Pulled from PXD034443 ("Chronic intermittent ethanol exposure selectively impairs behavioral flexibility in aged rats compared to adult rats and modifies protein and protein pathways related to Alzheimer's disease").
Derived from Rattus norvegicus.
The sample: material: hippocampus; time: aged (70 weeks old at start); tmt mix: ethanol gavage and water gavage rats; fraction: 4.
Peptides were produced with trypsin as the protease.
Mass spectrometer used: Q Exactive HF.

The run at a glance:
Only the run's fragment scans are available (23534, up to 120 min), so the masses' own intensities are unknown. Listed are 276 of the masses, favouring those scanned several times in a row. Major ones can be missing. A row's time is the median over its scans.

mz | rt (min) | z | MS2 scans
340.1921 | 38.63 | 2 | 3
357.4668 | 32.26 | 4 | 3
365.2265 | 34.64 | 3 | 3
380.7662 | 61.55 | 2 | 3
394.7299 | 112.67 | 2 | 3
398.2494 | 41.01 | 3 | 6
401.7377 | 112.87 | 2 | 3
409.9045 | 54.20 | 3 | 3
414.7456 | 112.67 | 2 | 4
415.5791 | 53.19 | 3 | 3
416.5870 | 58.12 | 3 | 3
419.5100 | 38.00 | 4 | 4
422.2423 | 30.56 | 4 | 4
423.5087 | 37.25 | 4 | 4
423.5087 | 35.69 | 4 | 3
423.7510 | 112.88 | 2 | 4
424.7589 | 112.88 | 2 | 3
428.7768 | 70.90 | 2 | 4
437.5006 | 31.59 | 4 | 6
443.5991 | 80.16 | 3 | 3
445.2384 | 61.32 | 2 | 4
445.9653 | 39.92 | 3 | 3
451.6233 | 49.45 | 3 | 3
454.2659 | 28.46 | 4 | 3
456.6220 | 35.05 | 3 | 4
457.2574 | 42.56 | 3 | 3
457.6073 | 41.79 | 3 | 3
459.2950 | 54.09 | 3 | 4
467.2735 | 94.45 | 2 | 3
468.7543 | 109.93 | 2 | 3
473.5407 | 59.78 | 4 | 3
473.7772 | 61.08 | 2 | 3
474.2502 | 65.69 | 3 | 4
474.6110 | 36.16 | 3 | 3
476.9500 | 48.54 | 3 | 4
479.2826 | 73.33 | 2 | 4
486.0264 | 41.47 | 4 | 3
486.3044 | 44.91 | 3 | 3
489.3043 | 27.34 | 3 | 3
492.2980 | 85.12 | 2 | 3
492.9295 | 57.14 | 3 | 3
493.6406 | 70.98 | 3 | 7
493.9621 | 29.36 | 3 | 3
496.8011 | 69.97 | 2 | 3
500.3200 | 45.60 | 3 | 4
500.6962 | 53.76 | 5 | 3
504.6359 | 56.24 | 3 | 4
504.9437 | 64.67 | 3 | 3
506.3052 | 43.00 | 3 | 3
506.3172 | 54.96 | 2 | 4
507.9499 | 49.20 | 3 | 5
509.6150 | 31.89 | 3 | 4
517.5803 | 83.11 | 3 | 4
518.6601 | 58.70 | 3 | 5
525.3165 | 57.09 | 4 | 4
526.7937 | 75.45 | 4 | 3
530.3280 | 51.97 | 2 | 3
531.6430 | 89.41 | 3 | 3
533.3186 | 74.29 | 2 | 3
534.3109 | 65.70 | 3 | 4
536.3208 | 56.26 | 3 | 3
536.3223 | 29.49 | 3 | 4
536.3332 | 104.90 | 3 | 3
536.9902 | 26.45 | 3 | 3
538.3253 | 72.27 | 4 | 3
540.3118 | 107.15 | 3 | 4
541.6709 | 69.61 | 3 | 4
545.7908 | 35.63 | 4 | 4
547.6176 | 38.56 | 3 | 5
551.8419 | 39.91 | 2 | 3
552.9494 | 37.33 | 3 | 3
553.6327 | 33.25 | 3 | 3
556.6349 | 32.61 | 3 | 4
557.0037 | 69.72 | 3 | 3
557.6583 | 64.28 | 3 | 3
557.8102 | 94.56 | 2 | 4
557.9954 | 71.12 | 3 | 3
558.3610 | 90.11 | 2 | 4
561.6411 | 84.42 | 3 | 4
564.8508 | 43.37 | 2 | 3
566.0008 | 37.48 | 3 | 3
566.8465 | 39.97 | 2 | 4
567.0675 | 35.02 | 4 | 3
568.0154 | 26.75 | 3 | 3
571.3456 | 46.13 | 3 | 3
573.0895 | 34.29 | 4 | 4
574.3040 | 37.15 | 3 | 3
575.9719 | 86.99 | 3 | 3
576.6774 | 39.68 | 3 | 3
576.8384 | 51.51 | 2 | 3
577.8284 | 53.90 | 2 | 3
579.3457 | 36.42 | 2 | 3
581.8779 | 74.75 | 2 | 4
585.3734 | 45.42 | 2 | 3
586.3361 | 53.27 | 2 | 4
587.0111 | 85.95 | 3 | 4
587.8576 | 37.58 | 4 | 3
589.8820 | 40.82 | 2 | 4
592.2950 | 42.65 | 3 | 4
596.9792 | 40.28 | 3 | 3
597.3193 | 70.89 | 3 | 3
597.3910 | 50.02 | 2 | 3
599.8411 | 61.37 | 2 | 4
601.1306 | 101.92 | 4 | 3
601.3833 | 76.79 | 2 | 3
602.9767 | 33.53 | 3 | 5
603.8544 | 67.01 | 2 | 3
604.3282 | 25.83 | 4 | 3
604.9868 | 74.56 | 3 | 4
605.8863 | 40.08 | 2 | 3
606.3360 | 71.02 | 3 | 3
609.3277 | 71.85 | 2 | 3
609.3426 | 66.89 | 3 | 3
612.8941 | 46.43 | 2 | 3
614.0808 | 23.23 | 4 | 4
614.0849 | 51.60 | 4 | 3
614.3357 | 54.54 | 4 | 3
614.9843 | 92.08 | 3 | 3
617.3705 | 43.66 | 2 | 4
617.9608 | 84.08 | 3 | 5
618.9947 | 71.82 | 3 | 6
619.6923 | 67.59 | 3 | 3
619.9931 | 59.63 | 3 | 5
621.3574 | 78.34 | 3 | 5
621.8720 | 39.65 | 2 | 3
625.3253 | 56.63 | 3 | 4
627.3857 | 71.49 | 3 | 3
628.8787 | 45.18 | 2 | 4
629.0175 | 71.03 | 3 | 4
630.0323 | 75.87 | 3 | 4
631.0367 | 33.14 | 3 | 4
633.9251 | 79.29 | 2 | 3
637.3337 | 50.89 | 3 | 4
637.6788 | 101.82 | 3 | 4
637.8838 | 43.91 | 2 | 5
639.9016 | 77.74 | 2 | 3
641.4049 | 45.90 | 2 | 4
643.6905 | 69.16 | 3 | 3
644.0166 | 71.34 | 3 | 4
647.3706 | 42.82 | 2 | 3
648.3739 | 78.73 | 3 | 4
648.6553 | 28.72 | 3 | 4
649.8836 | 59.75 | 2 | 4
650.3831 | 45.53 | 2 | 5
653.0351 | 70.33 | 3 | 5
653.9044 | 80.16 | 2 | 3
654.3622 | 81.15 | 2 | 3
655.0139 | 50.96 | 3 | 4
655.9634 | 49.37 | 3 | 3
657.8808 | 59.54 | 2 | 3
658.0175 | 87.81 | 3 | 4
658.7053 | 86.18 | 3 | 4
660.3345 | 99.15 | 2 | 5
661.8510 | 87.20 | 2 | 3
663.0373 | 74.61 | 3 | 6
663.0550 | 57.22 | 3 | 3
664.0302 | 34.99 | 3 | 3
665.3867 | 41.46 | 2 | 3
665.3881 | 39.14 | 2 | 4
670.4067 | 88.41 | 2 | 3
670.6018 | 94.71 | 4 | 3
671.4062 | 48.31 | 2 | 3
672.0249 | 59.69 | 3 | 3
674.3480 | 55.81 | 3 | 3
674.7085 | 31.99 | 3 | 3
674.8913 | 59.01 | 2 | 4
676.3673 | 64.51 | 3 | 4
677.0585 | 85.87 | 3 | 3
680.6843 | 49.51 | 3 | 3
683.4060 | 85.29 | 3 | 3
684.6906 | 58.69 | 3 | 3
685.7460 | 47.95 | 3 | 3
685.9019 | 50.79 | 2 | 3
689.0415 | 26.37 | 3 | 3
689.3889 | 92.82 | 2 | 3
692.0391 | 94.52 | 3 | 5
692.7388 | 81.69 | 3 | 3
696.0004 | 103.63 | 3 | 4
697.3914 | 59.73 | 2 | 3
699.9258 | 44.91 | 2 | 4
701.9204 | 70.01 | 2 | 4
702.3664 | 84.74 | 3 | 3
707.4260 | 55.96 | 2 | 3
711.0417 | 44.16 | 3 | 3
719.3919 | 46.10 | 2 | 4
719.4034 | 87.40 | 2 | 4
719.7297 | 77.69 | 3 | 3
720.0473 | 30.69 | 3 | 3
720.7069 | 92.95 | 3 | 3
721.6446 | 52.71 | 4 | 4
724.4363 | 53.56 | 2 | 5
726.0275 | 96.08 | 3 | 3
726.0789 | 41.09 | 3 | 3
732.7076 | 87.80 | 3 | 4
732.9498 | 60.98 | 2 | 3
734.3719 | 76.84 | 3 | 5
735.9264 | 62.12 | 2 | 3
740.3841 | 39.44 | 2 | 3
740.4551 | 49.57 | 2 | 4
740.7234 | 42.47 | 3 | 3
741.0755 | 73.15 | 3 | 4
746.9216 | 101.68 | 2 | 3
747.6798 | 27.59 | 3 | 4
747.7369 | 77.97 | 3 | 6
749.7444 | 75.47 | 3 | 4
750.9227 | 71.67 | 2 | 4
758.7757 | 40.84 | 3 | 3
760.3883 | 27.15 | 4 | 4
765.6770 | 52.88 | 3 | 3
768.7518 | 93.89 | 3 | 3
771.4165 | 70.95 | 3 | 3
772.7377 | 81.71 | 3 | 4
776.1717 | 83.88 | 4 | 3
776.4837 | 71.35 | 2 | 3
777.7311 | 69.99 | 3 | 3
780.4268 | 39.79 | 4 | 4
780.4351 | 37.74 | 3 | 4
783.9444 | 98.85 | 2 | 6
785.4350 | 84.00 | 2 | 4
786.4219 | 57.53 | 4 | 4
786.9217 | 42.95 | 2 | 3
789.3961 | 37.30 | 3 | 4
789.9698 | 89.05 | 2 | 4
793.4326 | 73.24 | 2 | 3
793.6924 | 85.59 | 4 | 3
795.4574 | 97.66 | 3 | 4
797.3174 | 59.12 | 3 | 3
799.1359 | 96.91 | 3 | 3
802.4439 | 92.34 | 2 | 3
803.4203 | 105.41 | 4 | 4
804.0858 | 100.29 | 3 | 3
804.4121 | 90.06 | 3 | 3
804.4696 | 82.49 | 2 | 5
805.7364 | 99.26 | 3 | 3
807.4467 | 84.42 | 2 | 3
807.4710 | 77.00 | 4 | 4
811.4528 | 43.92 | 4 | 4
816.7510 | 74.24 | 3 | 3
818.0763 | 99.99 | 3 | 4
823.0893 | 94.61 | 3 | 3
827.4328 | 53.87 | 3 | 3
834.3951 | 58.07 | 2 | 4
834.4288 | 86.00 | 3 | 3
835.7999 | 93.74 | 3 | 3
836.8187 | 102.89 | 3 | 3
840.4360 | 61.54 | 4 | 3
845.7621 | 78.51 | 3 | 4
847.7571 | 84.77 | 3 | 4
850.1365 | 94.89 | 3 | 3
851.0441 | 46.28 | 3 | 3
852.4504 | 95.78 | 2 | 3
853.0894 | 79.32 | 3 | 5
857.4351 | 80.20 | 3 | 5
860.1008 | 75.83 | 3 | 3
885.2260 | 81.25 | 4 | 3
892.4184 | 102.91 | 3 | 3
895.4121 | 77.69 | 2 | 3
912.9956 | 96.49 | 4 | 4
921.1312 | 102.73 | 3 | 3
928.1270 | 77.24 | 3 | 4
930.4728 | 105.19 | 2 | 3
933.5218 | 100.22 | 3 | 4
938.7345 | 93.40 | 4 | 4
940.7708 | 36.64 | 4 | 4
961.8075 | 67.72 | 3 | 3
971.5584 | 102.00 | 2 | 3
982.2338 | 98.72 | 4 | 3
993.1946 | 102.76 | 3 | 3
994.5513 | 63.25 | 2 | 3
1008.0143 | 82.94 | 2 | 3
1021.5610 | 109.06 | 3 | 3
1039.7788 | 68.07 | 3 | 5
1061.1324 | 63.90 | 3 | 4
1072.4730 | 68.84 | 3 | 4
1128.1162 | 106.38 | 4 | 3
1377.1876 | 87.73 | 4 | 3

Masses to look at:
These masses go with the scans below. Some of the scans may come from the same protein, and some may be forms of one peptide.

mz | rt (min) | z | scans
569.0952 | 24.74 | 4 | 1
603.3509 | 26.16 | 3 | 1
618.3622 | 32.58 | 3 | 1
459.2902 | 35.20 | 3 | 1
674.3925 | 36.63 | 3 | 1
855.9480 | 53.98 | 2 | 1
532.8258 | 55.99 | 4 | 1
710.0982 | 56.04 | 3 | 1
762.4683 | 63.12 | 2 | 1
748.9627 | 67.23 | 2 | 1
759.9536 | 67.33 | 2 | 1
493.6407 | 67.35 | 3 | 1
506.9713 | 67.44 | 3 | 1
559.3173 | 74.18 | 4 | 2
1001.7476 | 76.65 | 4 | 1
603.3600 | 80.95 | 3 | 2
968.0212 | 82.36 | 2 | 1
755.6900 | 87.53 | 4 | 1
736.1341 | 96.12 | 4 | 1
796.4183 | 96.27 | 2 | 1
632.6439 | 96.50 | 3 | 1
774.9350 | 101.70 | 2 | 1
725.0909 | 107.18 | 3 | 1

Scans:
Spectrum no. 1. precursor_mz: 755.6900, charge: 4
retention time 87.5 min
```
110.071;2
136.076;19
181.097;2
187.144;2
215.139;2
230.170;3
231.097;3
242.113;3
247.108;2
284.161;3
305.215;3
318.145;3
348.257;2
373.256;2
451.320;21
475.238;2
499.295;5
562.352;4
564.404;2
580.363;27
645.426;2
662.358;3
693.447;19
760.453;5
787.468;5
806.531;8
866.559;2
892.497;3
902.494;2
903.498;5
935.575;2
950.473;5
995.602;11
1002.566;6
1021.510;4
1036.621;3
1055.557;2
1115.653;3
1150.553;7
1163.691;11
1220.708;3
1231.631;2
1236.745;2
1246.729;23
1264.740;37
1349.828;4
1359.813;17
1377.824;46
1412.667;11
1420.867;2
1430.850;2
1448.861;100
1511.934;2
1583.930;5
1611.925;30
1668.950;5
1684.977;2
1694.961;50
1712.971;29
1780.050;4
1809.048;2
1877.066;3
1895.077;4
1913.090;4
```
Possible sequences:
* (tmtpro)-K(tmtpro)EEPATLAYTISATELLEK(tmtpro) (prob. 0.99)
Protein: SLIT and NTRK-like family, member 2 (Slitrk2, D3ZK41)
Peak assignments:
136.076: Y immonium
187.144: internal TL-CO
215.139: internal TL
231.097: internal TE
305.215: tag ion
451.320: y1
562.352: y2-H2O
580.363: y2
693.447: y3
806.531: y4
866.559: b2
935.575: y5
995.602: b3
1036.621: y6
1163.691: b5
1236.745: a6
1246.729: b6-H2O
1264.740: b6
1349.828: a7
1359.813: b7-H2O
1377.824: b7
1420.867: a8
1430.850: b8-H2O
1448.861: b8
1583.930: a9
1611.925: b9
1684.977: a10
1694.961: b10-H2O
1712.971: b10
1895.077: b12-H2O
1913.090: b12

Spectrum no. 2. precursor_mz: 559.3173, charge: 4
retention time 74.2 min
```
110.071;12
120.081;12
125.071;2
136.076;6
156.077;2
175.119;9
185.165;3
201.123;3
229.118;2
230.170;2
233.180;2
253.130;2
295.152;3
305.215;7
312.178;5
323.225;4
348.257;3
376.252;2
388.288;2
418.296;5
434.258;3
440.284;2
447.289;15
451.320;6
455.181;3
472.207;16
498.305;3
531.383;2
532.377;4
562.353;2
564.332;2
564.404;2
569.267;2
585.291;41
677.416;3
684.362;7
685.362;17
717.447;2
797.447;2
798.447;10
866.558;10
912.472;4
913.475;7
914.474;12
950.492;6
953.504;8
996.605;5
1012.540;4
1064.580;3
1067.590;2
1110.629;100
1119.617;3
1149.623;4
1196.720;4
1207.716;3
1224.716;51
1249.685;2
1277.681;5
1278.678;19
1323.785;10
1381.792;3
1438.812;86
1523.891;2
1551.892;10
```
Possible sequences:
* (tmtpro)-EK(tmtpro)EDLVDLVLC(cam)HR (prob. 0.99)
Protein: E3 ubiquitin-protein ligase RNF34 (Rnf34, Q6AYH3)
Peak assignments:
110.071: H immonium
175.119: y1
295.152: y2-NH3
305.215: tag ion
312.178: y2
434.258: b1
455.181: y3-NH3
472.207: y3
498.305: b3(2+)
585.291: y4
684.362: y5
797.447: y6
866.558: b2
912.472: y7
1110.629: b4

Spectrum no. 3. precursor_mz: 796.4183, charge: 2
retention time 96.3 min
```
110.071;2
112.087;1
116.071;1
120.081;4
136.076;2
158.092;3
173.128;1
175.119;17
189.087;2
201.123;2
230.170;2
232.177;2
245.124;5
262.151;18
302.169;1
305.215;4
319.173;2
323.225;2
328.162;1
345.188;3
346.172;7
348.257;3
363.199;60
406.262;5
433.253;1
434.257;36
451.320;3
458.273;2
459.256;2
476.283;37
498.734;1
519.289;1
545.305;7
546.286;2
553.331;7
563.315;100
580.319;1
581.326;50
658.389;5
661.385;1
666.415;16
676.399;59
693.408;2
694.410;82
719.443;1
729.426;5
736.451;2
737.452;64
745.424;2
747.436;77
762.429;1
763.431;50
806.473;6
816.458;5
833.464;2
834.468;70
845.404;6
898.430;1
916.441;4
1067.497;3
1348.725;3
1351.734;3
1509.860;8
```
Possible sequences:
* (tmtpro)-EFIC(triox)ALSITSR (prob. 0.90)
Protein: Visinin-like protein 1 (Vsnl1, P62762)
Peak assignments:
112.087: R-NH3 immonium
120.081: F immonium
158.092: y1-NH3
173.128: internal LS-CO
175.119: y1
189.087: internal TS
201.123: internal LS
245.124: y2-NH3
262.151: y2
302.169: internal SIT
305.215: tag ion
345.188: y3-H2O
346.172: y3-NH3
363.199: y3
406.262: a1
434.257: b1
458.273: y4-H2O
459.256: y4-NH3
476.283: y4
545.305: y5-H2O
546.286: y5-NH3
553.331: a2
563.315: y5
581.326: b2
658.389: y6-H2O
666.415: a3
676.399: y6
694.410: b3
729.426: y7-H2O
747.436: y7
845.404: b4
898.430: y8
916.441: b5

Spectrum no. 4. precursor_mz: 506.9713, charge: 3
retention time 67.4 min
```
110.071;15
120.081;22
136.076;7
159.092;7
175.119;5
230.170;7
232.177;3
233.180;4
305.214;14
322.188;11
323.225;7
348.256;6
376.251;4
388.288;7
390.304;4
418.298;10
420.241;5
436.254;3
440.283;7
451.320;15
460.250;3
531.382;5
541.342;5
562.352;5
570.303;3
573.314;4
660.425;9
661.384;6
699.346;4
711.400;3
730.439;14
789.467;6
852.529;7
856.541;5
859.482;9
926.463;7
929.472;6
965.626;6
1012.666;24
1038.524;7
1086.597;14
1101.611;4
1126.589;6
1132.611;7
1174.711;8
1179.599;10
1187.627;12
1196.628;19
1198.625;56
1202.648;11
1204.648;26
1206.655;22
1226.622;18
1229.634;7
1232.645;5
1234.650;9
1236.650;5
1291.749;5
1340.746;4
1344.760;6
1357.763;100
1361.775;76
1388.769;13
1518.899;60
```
Possible sequences: no reliable match

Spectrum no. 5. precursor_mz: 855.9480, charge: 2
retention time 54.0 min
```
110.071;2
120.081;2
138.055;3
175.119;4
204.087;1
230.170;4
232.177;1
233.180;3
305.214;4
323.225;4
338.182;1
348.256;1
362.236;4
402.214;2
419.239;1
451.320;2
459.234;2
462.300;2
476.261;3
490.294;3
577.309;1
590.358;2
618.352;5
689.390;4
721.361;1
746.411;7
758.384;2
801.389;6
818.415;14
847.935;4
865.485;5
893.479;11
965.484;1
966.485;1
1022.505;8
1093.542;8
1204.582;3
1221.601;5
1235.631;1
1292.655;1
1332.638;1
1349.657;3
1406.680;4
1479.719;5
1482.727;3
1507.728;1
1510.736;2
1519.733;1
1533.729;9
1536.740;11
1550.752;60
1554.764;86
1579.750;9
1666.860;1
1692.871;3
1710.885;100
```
Possible sequences:
* (tmtpro)-GQQAGFPGSTGPFR (prob. 0.99)
Protein: E3 ubiquitin-protein ligase RNF34 (Rnf34, Q6AYH3)
Peak assignments:
120.081: F immonium
175.119: y1
305.214: tag ion
362.236: b1
402.214: y3-NH3
419.239: y3
459.234: y4-NH3
462.300: a2
476.261: y4
490.294: b2
577.309: y5
590.358: a3
618.352: b3
689.390: b4
721.361: y7
746.411: b5
801.389: y8-NH3
818.415: y8
865.485: a6
893.479: b6
965.484: y9
966.485: y9 13C
1022.505: y10
1093.542: y11
1204.582: y12-NH3
1221.601: y12
1235.631: b10
1292.655: b11
1332.638: y13-NH3
1349.657: y13
1710.885: p

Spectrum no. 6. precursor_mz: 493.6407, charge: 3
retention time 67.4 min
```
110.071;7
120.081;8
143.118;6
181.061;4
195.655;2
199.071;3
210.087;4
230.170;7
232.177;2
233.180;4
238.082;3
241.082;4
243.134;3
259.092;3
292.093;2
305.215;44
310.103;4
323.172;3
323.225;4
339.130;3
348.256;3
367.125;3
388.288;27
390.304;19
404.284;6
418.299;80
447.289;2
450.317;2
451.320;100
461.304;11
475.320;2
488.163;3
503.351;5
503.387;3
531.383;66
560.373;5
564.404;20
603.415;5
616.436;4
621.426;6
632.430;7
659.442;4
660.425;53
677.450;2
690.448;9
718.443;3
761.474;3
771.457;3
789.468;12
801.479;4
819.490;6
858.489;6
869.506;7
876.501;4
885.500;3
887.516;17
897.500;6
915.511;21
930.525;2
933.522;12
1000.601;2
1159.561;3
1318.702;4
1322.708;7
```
Possible sequences:
* (tmtpro)-ILEES(-h2o)GLK(tmtpro) (prob. 0.85)
Protein: Flavin reductase (NADPH) (Blvrb, A0A8I5ZUN1)
Peak assignments:
181.061: internal ES(-h2o)-H2O
199.071: internal ES(-h2o)
241.082: internal EE-H2O
243.134: internal LE
259.092: internal EE
305.215: tag ion
390.304: a1
418.299: b1
451.320: y1
503.387: a2
531.383: b2
564.404: y2
603.415: y3-H2O
621.426: y3
632.430: a3
660.425: b3
690.448: y4
761.474: a4
771.457: b4-H2O
789.468: b4
801.479: y5-H2O
819.490: y5
858.489: b5
887.516: a6
897.500: b6-H2O
915.511: b6
930.525: y6-H2O

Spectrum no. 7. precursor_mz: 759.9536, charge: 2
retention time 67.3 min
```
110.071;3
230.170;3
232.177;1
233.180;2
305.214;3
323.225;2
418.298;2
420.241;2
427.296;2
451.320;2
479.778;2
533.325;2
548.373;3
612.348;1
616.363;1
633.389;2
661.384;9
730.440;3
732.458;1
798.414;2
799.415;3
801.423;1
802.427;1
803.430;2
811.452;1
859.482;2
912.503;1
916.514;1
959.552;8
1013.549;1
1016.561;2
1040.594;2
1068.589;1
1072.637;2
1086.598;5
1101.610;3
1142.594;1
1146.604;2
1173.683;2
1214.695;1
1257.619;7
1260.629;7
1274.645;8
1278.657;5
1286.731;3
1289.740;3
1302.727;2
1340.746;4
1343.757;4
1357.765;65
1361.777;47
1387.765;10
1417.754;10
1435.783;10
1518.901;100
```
Possible sequences:
* (tmtpro)-ILEESGLK(tmtpro) + a sodium ion in place of a proton (+21.982 Da) (site open) (prob. 0.40)
Protein: Flavin reductase (NADPH) (Blvrb, A0A8I5ZUN1), if the peptide is right
Peak assignments:
305.214: tag ion
418.298: b1
451.320: y1
811.452: b4
859.482: y5
1040.594: a7
1068.589: b7
1101.610: y7
1518.901: p

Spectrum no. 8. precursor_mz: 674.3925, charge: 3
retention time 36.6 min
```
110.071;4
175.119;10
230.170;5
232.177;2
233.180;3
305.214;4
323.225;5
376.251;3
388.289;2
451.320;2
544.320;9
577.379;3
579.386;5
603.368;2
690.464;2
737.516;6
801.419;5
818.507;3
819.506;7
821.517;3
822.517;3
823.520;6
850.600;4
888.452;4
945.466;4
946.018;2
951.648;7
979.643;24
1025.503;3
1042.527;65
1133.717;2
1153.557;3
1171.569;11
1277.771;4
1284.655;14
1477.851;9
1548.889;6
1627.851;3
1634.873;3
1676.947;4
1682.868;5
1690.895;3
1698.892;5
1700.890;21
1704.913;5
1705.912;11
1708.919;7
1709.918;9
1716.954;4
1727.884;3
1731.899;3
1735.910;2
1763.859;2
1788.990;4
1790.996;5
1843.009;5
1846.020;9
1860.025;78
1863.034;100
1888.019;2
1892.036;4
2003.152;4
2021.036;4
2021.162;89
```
Possible sequences:
* (tmtpro)-K(tmtpro)LEPGSGAEAQAVR (prob. 0.99)
Protein: Filamin-C (Flnc, D3ZHA0)
Peak assignments:
175.119: y1
305.214: tag ion
544.320: y5
737.516: b1
801.419: y8
850.600: b2
888.452: y9
945.466: y10
951.648: a3
979.643: b3
1025.503: y11-NH3
1042.527: y11
1133.717: b5
1153.557: y12-H2O
1171.569: y12
1277.771: b7
1284.655: y13
1477.851: b9
1548.889: b10
1676.947: b11
2021.162: p

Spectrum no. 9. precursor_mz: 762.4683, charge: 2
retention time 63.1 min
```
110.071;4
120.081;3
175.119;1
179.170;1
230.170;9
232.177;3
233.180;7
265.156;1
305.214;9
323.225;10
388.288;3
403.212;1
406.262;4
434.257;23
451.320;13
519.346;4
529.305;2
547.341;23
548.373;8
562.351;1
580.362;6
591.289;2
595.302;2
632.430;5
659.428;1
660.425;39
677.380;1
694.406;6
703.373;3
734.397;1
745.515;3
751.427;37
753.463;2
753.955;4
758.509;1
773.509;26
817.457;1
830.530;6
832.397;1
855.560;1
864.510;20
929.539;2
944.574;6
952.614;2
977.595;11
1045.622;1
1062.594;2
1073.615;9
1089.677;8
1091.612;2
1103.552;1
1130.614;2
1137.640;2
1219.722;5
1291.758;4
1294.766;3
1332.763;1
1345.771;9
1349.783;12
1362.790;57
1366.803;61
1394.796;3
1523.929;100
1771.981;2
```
Possible sequences:
* (tmtpro)-ELLIGNEK(tmtpro) (prob. 0.99)
Protein: Fibrinogen alpha chain (Fga, P06399)
Peak assignments:
305.214: tag ion
406.262: a1
434.257: b1
451.320: y1
519.346: a2
547.341: b2
562.351: y2-H2O
580.362: y2
632.430: a3
660.425: b3
677.380: y3-NH3
694.406: y3
734.397: y4-NH3
745.515: a4
751.427: y4
753.463: p-H2O(2+)
753.955: p-NH3(2+)
773.509: b4
830.530: b5
864.510: y5
944.574: b6
977.595: y6
1045.622: a7
1073.615: b7
1523.929: p

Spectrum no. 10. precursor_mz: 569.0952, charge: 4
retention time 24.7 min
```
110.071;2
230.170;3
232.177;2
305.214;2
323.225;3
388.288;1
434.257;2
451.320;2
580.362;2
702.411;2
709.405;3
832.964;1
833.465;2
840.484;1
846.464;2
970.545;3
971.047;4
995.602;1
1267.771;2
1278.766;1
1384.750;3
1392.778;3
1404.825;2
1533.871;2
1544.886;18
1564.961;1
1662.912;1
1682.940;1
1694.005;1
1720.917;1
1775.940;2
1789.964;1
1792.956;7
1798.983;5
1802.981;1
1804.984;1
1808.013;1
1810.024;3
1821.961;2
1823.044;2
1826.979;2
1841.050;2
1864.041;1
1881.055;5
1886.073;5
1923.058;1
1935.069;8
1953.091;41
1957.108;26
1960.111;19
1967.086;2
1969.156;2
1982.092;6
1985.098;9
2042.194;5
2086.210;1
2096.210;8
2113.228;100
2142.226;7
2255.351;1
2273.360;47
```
Possible sequences:
* (tmtpro)-EK(tmtpro)EK(tmtpro)HEEK(tmtpro) (prob. 0.50)
* (tmtpro)-EEK(tmtpro)HK(tmtpro)EEK(tmtpro) (prob. 0.35)
Another sequence also explains some of the peaks.
Protein: SNW domain-containing protein 1 (Snw1, D4A8G7), if the peptide is right
Peak assignments (best match):
110.071: H immonium
305.214: tag ion
434.257: b1
451.320: y1
580.362: y2
709.405: y3
846.464: y4
995.602: b3
1278.766: y5
1564.961: b5
1694.005: b6
1823.044: b7
2273.360: p

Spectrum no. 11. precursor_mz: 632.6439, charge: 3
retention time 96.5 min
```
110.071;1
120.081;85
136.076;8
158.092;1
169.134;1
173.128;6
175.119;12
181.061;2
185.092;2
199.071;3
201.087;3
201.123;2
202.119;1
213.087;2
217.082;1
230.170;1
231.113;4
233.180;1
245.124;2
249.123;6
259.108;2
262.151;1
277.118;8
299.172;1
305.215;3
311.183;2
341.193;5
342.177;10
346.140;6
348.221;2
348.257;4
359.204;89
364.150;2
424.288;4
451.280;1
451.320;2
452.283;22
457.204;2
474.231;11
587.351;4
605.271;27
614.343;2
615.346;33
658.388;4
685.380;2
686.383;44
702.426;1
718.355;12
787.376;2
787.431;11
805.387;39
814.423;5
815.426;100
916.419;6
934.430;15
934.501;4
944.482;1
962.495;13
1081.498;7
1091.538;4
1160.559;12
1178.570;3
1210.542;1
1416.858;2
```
Possible sequences:
* (tmtpro)-FYAEFESLMDPSR (prob. 0.99)
Protein: Rap guanine nucleotide exchange factor 4 (Rapgef4, D3KR63)
Peak assignments:
120.081: F immonium
136.076: Y immonium
158.092: y1-NH3
173.128: internal SL-CO
175.119: y1
185.092: internal PS
199.071: internal ES-H2O
201.087: internal AE
201.123: internal SL
213.087: internal DP
217.082: internal ES
245.124: y2-NH3
249.123: internal EF-CO
259.108: internal EF-H2O
262.151: y2
277.118: internal EF
305.215: tag ion
341.193: y3-H2O
342.177: y3-NH3
346.140: internal YAE-H2O
359.204: y3
364.150: internal YAE
424.288: a1
452.283: b1
457.204: y4-NH3
474.231: y4
587.351: a2
605.271: y5
615.346: b2
658.388: a3
686.383: b3
718.355: y6
787.376: y7-H2O
787.431: a4
805.387: y7
815.426: b4
916.419: y8-H2O
934.430: y8
934.501: a5
944.482: b5-H2O
962.495: b5
1081.498: y9
1091.538: b6
1160.559: b7-H2O
1178.570: b7
1210.542: y10

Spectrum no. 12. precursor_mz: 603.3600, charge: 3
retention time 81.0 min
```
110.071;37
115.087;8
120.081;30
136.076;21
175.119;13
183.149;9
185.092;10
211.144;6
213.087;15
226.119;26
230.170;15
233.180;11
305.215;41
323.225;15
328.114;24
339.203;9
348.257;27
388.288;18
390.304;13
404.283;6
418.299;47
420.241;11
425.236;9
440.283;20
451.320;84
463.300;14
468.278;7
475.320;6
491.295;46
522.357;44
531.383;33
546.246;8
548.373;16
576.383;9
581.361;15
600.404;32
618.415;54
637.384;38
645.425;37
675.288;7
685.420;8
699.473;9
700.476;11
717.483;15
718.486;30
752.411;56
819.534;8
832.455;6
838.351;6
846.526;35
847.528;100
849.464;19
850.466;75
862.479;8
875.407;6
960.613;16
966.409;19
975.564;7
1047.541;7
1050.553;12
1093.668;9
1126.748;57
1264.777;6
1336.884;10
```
Possible sequences:
* (tmtpro)-IISVELPDDAK(tmtpro) (prob. 0.99)
Protein: Reelin (Reln, P58751)
Peak assignments:
305.215: tag ion
328.114: internal PDD
390.304: a1
418.299: b1
425.236: y5(2+)
451.320: y1
522.357: y2
531.383: b2
600.404: b3-H2O
618.415: b3
637.384: y3
699.473: b4-H2O
717.483: b4
752.411: y4
846.526: b5
849.464: y5

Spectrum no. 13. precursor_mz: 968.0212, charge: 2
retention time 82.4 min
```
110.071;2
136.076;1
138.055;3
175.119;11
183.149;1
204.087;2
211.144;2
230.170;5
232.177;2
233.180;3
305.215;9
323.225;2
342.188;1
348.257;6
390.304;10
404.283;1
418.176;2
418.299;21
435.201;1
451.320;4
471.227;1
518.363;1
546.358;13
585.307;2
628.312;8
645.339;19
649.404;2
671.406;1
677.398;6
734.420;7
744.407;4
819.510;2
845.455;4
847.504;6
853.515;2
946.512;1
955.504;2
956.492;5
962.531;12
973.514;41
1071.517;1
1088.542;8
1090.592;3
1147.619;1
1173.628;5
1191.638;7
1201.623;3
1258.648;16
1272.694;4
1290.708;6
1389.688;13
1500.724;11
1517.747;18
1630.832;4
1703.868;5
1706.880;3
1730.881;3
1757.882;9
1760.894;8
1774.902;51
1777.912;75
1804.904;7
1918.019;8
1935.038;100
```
Possible sequences:
* (tmtpro)-IQMGIDQTVPLMER (prob. 0.99)
Protein: BLOC-1-related complex subunit 5 (Borcs5, F7EXS9)
Peak assignments:
175.119: y1
183.149: internal PL-CO
211.144: internal PL
305.215: tag ion
342.188: internal PLM
390.304: a1
418.176: y3-NH3
418.299: b1
435.201: y3
471.227: internal PLME
518.363: a2
546.358: b2
628.312: y5-NH3
645.339: y5
649.404: a3
677.398: b3
734.420: b4
744.407: y6
819.510: a5
845.455: y7
847.504: b5
955.504: y8-H2O
956.492: y8-NH3
962.531: b6
973.514: y8
1071.517: y9-NH3
1088.542: y9
1090.592: b7
1173.628: b8-H2O
1191.638: b8
1201.623: y10
1258.648: y11
1272.694: b9-H2O
1290.708: b9
1389.688: y12
1500.724: y13-NH3
1517.747: y13
1935.038: p

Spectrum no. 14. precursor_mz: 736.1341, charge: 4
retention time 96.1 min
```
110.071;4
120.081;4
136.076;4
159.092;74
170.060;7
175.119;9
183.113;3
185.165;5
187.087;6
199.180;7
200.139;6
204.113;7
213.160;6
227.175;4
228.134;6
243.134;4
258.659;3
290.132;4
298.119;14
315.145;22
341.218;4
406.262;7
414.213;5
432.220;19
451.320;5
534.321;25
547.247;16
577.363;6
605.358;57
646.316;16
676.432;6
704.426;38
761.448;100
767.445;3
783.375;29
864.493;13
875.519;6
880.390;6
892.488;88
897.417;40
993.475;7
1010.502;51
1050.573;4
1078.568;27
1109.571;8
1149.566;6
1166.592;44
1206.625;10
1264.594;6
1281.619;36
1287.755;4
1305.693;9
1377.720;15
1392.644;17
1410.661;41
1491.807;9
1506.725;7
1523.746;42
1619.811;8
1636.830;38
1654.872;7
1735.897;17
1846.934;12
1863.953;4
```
Possible sequences:
* (tmtpro)-TQAVGMWQVLLEDGVLNHVDQER (prob. 0.99)
Protein: Rap guanine nucleotide exchange factor 4 (Rapgef4, D3KR63)
Peak assignments:
110.071: H immonium
159.092: W immonium
175.119: y1
185.165: internal VL-CO
199.180: internal LL-CO
200.139: internal QV-CO
213.160: internal VL
227.175: internal LL
228.134: internal QV
243.134: internal LE
315.145: y5-NH3(2+)
341.218: internal QVL
406.262: b1
414.213: y3-H2O
432.220: y3
534.321: b2
547.247: y4
577.363: a3
605.358: b3
646.316: y5
676.432: a4
704.426: b4
761.448: b5
783.375: y6
864.493: a6
880.390: y7-NH3
892.488: b6
897.417: y7
993.475: y8-NH3
1010.502: y8
1050.573: a7
1078.568: b7
1109.571: y9
1149.566: y10-NH3
1166.592: y10
1206.625: b8
1264.594: y11-NH3
1281.619: y11
1305.693: b9
1392.644: y12-H2O
1410.661: y12
1506.725: y13-NH3
1523.746: y13
1619.811: y14-NH3
1636.830: y14
1735.897: y15
1846.934: y16-NH3
1863.953: y16

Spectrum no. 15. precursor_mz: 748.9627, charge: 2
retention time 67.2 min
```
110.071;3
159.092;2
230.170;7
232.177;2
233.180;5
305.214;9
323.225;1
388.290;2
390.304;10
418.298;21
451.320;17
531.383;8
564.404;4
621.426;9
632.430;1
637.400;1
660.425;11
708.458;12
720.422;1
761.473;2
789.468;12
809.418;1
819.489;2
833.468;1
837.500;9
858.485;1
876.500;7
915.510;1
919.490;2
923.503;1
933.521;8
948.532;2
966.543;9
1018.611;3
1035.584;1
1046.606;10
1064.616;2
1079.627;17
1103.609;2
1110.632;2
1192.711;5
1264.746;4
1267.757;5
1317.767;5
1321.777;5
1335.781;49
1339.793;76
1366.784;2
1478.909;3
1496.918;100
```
Relative to scan 6, the neutral mass is about 18.01 Da heavier. Shared peaks include scan 6's b1, b2, b3, b4, y1, y2 and y3. Shifted by that mass: scan 6's b5 to 876.500, b6 to 933.521, y4 to 708.458, y5 to 837.500.
Possible sequences:
* (tmtpro)-ILEESGLK(tmtpro) (prob. 0.99)
Protein: Flavin reductase (NADPH) (Blvrb, A0A8I5ZUN1)
Peak assignments:
305.214: tag ion
390.304: a1
418.298: b1
451.320: y1
531.383: b2
564.404: y2
621.426: y3
632.430: a3
660.425: b3
708.458: y4
761.473: a4
789.468: b4
819.489: y5-H2O
837.500: y5
858.485: b5-H2O
876.500: b5
915.510: b6-H2O
933.521: b6
948.532: y6-H2O
966.543: y6
1018.611: a7
1046.606: b7
1079.627: y7
1496.918: p

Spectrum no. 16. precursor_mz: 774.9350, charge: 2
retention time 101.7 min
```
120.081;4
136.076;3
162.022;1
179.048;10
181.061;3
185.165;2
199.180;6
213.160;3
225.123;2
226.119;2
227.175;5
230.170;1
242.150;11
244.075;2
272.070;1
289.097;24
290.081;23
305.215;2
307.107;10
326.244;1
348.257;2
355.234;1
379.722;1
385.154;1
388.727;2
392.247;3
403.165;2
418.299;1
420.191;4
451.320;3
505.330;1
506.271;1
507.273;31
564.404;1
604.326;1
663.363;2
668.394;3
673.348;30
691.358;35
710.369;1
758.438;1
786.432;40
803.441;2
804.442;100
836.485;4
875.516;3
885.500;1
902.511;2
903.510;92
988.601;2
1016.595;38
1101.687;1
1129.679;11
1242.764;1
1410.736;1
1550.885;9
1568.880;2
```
Possible sequences:
* (tmtpro)-SDPSIVLLLQC(cam) (prob. 0.99)
Protein: Visinin-like protein 1 (Vsnl1, P62762) (or a close relative)
Peak assignments:
179.048: y1
185.165: internal IV-CO
199.180: internal LL-CO
213.160: internal IV
227.175: internal LL
242.150: internal LQ
289.097: y2-H2O
290.081: y2-NH3
305.215: tag ion
307.107: y2
326.244: internal IVL
355.234: internal LLQ
392.247: b1
403.165: y3-NH3
420.191: y3
507.273: b2
604.326: b3
663.363: a4
673.348: b4-H2O
691.358: b4
786.432: b5-H2O
804.442: b5
875.516: a6
885.500: b6-H2O
903.510: b6
988.601: a7
1016.595: b7
1101.687: a8
1129.679: b8
1242.764: b9

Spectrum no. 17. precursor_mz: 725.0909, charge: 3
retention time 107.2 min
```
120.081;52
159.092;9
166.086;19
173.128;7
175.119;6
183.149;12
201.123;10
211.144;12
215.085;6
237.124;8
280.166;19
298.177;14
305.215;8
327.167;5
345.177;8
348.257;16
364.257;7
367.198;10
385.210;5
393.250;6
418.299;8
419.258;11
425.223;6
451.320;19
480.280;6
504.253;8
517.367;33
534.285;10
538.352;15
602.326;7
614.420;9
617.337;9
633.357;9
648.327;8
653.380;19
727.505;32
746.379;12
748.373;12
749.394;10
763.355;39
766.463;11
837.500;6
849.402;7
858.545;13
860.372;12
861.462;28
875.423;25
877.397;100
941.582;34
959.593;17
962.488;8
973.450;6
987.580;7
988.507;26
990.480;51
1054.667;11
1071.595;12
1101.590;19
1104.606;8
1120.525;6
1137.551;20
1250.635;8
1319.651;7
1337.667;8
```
Possible sequences:
* (tmtpro)-LVPIMTILLEELNASGR (prob. 0.99)
Protein: NPR2-like, GATOR1 complex subunit (Nprl2, A0A8I5Y165)
Peak assignments:
175.119: y1
305.215: tag ion
418.299: b1
504.253: y5
517.367: b2
614.420: b3
617.337: y6
727.505: b4
746.379: y7
858.545: b5
875.423: y8
941.582: b6-H2O
959.593: b6
988.507: y9
1054.667: b7-H2O
1101.590: y10

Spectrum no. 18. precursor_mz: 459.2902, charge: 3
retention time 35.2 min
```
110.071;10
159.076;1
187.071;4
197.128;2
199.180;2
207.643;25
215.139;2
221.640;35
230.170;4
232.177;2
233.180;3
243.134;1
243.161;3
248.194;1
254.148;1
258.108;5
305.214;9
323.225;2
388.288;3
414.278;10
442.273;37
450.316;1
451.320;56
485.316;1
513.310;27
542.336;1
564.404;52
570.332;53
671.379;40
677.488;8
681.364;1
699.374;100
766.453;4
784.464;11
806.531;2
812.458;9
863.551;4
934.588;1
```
Possible sequences:
* (tmtpro)-HAGEILK(tmtpro) (prob. 0.99)
Protein: SLIT and NTRK-like family, member 2 (Slitrk2, D3ZK41)
Peak assignments:
110.071: H immonium
159.076: internal GE-CO
187.071: internal GE
215.139: internal EI-CO
221.640: b1(2+)
243.134: internal EI
258.108: internal AGE
305.214: tag ion
414.278: a1
442.273: b1
451.320: y1
485.316: a2
513.310: b2
542.336: a3
564.404: y2
570.332: b3
671.379: a4
677.488: y3
681.364: b4-H2O
699.374: b4
784.464: a5
806.531: y4
812.458: b5
863.551: y5
934.588: y6

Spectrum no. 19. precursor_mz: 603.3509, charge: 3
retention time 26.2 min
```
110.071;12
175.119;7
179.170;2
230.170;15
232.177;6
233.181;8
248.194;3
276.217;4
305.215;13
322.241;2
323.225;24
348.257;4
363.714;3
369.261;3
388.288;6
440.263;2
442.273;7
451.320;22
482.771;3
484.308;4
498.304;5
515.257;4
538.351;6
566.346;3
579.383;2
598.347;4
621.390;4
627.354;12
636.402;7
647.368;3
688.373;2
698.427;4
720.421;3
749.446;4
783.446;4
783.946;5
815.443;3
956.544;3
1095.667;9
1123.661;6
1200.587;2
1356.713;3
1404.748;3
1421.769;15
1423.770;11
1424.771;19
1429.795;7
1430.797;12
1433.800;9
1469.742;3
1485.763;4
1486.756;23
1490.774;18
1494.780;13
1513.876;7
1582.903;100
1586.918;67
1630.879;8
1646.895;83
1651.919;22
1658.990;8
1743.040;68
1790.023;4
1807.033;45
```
Possible sequences:
* (tmtpro)-K(tmtpro)EEQM(ox)SK(tmtpro) (prob. 0.90)
Protein: Acyl-coenzyme A thioesterase THEM4 (Them4, Q566R0)
Peak assignments:
305.215: tag ion
369.261: b1(2+)
451.320: y1
498.304: b3(2+)
538.351: y2
621.390: y3-CH4SO
749.446: y4-CH4SO
1095.667: a4
1123.661: b4

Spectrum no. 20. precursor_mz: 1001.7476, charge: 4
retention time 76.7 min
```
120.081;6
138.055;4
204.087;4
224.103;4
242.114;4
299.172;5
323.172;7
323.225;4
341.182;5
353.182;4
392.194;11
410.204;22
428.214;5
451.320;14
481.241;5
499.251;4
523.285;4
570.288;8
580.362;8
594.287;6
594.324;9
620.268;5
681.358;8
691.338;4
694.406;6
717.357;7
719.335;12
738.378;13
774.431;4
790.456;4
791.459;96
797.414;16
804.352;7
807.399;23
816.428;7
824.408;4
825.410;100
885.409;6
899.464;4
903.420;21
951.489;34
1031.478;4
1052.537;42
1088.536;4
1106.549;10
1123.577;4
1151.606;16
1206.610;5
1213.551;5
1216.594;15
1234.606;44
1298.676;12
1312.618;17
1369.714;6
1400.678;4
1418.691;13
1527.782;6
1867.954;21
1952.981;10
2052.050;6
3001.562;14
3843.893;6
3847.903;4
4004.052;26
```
Possible sequences:
* (tmtpro)-SMASGSPPSQPSPASGSGYVPGSVSAAFVTC(cam)PNEK(tmtpro) (prob. 0.99)
Protein: Protein CutA (Cuta, Q6MGD0)
Peak assignments:
120.081: F immonium
224.103: internal GSP-H2O
242.114: internal GSP
341.182: internal VPGS
353.182: internal PSPA
410.204: internal PPSQ
428.214: internal PGSVS
451.320: y1
499.251: internal PGSVSA
523.285: b2
580.362: y2
594.287: internal PPSQPS
594.324: b3
681.358: b4
694.406: y3
738.378: b5
774.431: y4-NH3
791.459: y4
797.414: a6
807.399: b6-H2O
825.410: b6
951.489: y5
1052.537: y6
1088.536: b9-H2O
1106.549: b9
1151.606: y7
1206.610: a10
1216.594: b10-H2O
1234.606: b10
1298.676: y8
1369.714: y9
1400.678: b12-H2O
1418.691: b12
1527.782: y11
1867.954: y15

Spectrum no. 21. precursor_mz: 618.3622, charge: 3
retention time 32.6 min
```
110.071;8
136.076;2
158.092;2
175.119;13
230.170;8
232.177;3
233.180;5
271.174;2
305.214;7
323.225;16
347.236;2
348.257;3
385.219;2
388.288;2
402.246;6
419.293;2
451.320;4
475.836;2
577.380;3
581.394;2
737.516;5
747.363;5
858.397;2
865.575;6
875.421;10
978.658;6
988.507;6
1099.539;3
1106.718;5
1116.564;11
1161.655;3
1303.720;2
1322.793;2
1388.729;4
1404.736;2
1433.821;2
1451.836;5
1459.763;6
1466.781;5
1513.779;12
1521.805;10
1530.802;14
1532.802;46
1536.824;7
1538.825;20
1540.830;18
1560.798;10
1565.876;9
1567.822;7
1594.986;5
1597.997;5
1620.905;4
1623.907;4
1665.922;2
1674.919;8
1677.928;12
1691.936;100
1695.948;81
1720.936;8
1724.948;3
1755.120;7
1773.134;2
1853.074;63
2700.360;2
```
Possible sequences:
* (tmtpro)-K(tmtpro)QIQESENIR (prob. 0.99)
Protein: Myosin light chain kinase, smooth muscle (Mylk, D3ZFU9)
Peak assignments:
158.092: y1-NH3
175.119: y1
271.174: y2-NH3
305.214: tag ion
385.219: y3-NH3
402.246: y3
737.516: b1
747.363: y6
858.397: y7-NH3
865.575: b2
875.421: y7
978.658: b3
988.507: y8
1099.539: y9-NH3
1106.718: b4
1116.564: y9
1322.793: b6
1433.821: b7-H2O
1451.836: b7
1565.876: b8
1853.074: p

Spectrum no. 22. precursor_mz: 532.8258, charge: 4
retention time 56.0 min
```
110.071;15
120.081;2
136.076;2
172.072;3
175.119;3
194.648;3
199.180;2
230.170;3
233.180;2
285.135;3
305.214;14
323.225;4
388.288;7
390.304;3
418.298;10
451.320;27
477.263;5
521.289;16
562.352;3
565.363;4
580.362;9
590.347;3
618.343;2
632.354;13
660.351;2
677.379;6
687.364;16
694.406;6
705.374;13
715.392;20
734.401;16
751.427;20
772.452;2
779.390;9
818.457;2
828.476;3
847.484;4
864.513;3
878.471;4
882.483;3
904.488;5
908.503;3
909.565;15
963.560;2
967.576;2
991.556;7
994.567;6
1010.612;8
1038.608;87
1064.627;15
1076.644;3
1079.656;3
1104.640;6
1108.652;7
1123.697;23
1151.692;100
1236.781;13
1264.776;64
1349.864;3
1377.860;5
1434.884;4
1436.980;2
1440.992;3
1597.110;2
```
Compared with scan 9, the neutral mass is about 604.35 Da heavier. The peaks in common include that scan's y1, y2, y3, y4 and y5. Shifted by that mass: scan 9's b1 to 1038.608 (b4 here), b2 to 1151.692 (b5 here), b3 to 1264.776 (b6 here), b4 to 1377.860 (b7 here), b5 to 1434.884 (b8 here).
Possible sequences:
* (tmtpro)-GDK(tmtpro)ELLIGNEK(tmtpro) (prob. 0.99)
Protein: Fibrinogen alpha chain (Fga, P06399)
Peak assignments:
172.072: internal GN
305.214: tag ion
451.320: y1
477.263: b2
562.352: y2-H2O
580.362: y2
677.379: y3-NH3
694.406: y3
734.401: y4-NH3
751.427: y4
847.484: y5-NH3
864.513: y5
909.565: b3
1010.612: a4
1038.608: b4
1123.697: a5
1151.692: b5
1236.781: a6
1264.776: b6
1349.864: a7
1377.860: b7
1434.884: b8

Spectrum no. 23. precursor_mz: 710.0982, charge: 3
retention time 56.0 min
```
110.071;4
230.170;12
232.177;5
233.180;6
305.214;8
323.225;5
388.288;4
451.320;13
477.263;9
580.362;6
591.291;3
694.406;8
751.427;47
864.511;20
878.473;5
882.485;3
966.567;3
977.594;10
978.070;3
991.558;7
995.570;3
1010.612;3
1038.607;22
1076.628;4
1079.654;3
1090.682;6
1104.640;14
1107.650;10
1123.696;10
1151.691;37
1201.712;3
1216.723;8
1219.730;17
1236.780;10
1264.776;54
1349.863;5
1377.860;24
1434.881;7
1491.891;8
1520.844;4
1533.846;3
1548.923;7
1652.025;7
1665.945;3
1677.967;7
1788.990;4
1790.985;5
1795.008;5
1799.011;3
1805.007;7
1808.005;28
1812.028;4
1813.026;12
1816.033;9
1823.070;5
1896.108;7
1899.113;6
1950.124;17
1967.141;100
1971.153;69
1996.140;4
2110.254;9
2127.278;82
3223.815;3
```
Same neutral mass as scan 22, at another charge and at about the same time. Recurring here: scan 22's b6, b7, b8, y1, y2, y3, y4 and y5.
Possible sequences:
* (tmtpro)-GDK(tmtpro)ELLIGNEK(tmtpro) (prob. 0.99)
Protein: Fibrinogen alpha chain (Fga, P06399)
Peak assignments:
305.214: tag ion
451.320: y1
477.263: b2
580.362: y2
694.406: y3
751.427: y4
864.511: y5
977.594: y6
1010.612: a4
1038.607: b4
1090.682: y7
1123.696: a5
1151.691: b5
1201.712: y8-H2O
1219.730: y8
1236.780: a6
1264.776: b6
1349.863: a7
1377.860: b7
1434.881: b8
1548.923: b9
1652.025: y9
1677.967: b10

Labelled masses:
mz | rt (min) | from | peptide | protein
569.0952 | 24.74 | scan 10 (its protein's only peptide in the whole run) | (tmtpro)-EK(tmtpro)EK(tmtpro)HEEK(tmtpro) (uncertain) | Snw1, if the peptide is right (rests on one peptide)
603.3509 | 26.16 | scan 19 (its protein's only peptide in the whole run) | (tmtpro)-K(tmtpro)EEQM(ox)SK(tmtpro) | Them4 (rests on one peptide)
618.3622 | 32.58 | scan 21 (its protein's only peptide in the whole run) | (tmtpro)-K(tmtpro)QIQESENIR | Mylk (rests on one peptide)
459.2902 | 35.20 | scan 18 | (tmtpro)-HAGEILK(tmtpro) | Slitrk2
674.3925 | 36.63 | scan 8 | (tmtpro)-K(tmtpro)LEPGSGAEAQAVR | Flnc
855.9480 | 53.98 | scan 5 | (tmtpro)-GQQAGFPGSTGPFR | Rnf34
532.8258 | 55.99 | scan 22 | (tmtpro)-GDK(tmtpro)ELLIGNEK(tmtpro) | Fga
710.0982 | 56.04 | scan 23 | (tmtpro)-GDK(tmtpro)ELLIGNEK(tmtpro) | Fga
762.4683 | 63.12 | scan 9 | (tmtpro)-ELLIGNEK(tmtpro) | Fga
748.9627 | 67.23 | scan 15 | (tmtpro)-ILEESGLK(tmtpro) | Blvrb
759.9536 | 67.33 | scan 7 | (tmtpro)-ILEESGLK(tmtpro) with a sodium ion in place of a proton (+21.982 Da) (unlocalised) (only a guess) | Blvrb, if the peptide is right
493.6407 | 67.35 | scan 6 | (tmtpro)-ILEES(-h2o)GLK(tmtpro) | Blvrb
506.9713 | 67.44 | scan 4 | unknown | -
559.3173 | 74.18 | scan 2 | (tmtpro)-EK(tmtpro)EDLVDLVLC(cam)HR | Rnf34
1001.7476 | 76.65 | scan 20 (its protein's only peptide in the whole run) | (tmtpro)-SMASGSPPSQPSPASGSGYVPGSVSAAFVTC(cam)PNEK(tmtpro) | Cuta (rests on one peptide)
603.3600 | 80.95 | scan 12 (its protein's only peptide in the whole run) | (tmtpro)-IISVELPDDAK(tmtpro) | Reln (rests on one peptide)
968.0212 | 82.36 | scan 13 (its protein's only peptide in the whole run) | (tmtpro)-IQMGIDQTVPLMER | Borcs5 (rests on one peptide)
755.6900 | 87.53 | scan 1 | (tmtpro)-K(tmtpro)EEPATLAYTISATELLEK(tmtpro) | Slitrk2
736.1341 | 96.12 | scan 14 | (tmtpro)-TQAVGMWQVLLEDGVLNHVDQER | Rapgef4
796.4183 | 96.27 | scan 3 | (tmtpro)-EFIC(triox)ALSITSR | Vsnl1
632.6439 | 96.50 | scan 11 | (tmtpro)-FYAEFESLMDPSR | Rapgef4
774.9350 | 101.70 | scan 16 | (tmtpro)-SDPSIVLLLQC(cam) | Vsnl1 (or a close relative)
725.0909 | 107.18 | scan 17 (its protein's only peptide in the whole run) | (tmtpro)-LVPIMTILLEELNASGR | Nprl2 (rests on one peptide)

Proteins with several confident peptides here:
- Scans 1 and 18: 2 peptides of SLIT and NTRK-like family, member 2 (Slitrk2, D3ZK41). These scans cover residues 565-571 and 728-746 of its 846 residues.
- Scans 2 and 5: 2 peptides of E3 ubiquitin-protein ligase RNF34 (Rnf34, Q6AYH3). These scans cover residues 27-40 and 139-151 of its 381 residues.
- Scans 3 and 16: 2 peptides of Visinin-like protein 1 (Vsnl1, P62762). These scans cover residues 84-94 and 177-187 of its 191 residues. 1 of the peptides could also come from a close relative.
- Scans 9, 22 and 23: 2 peptides of Fibrinogen alpha chain (Fga, P06399). These scans cover residues 381-391 of its 782 residues.
- Scans 11 and 14: 2 peptides of Rap guanine nucleotide exchange factor 4 (Rapgef4, D3KR63). These scans cover residues 256-278 and 892-904 of its 1011 residues.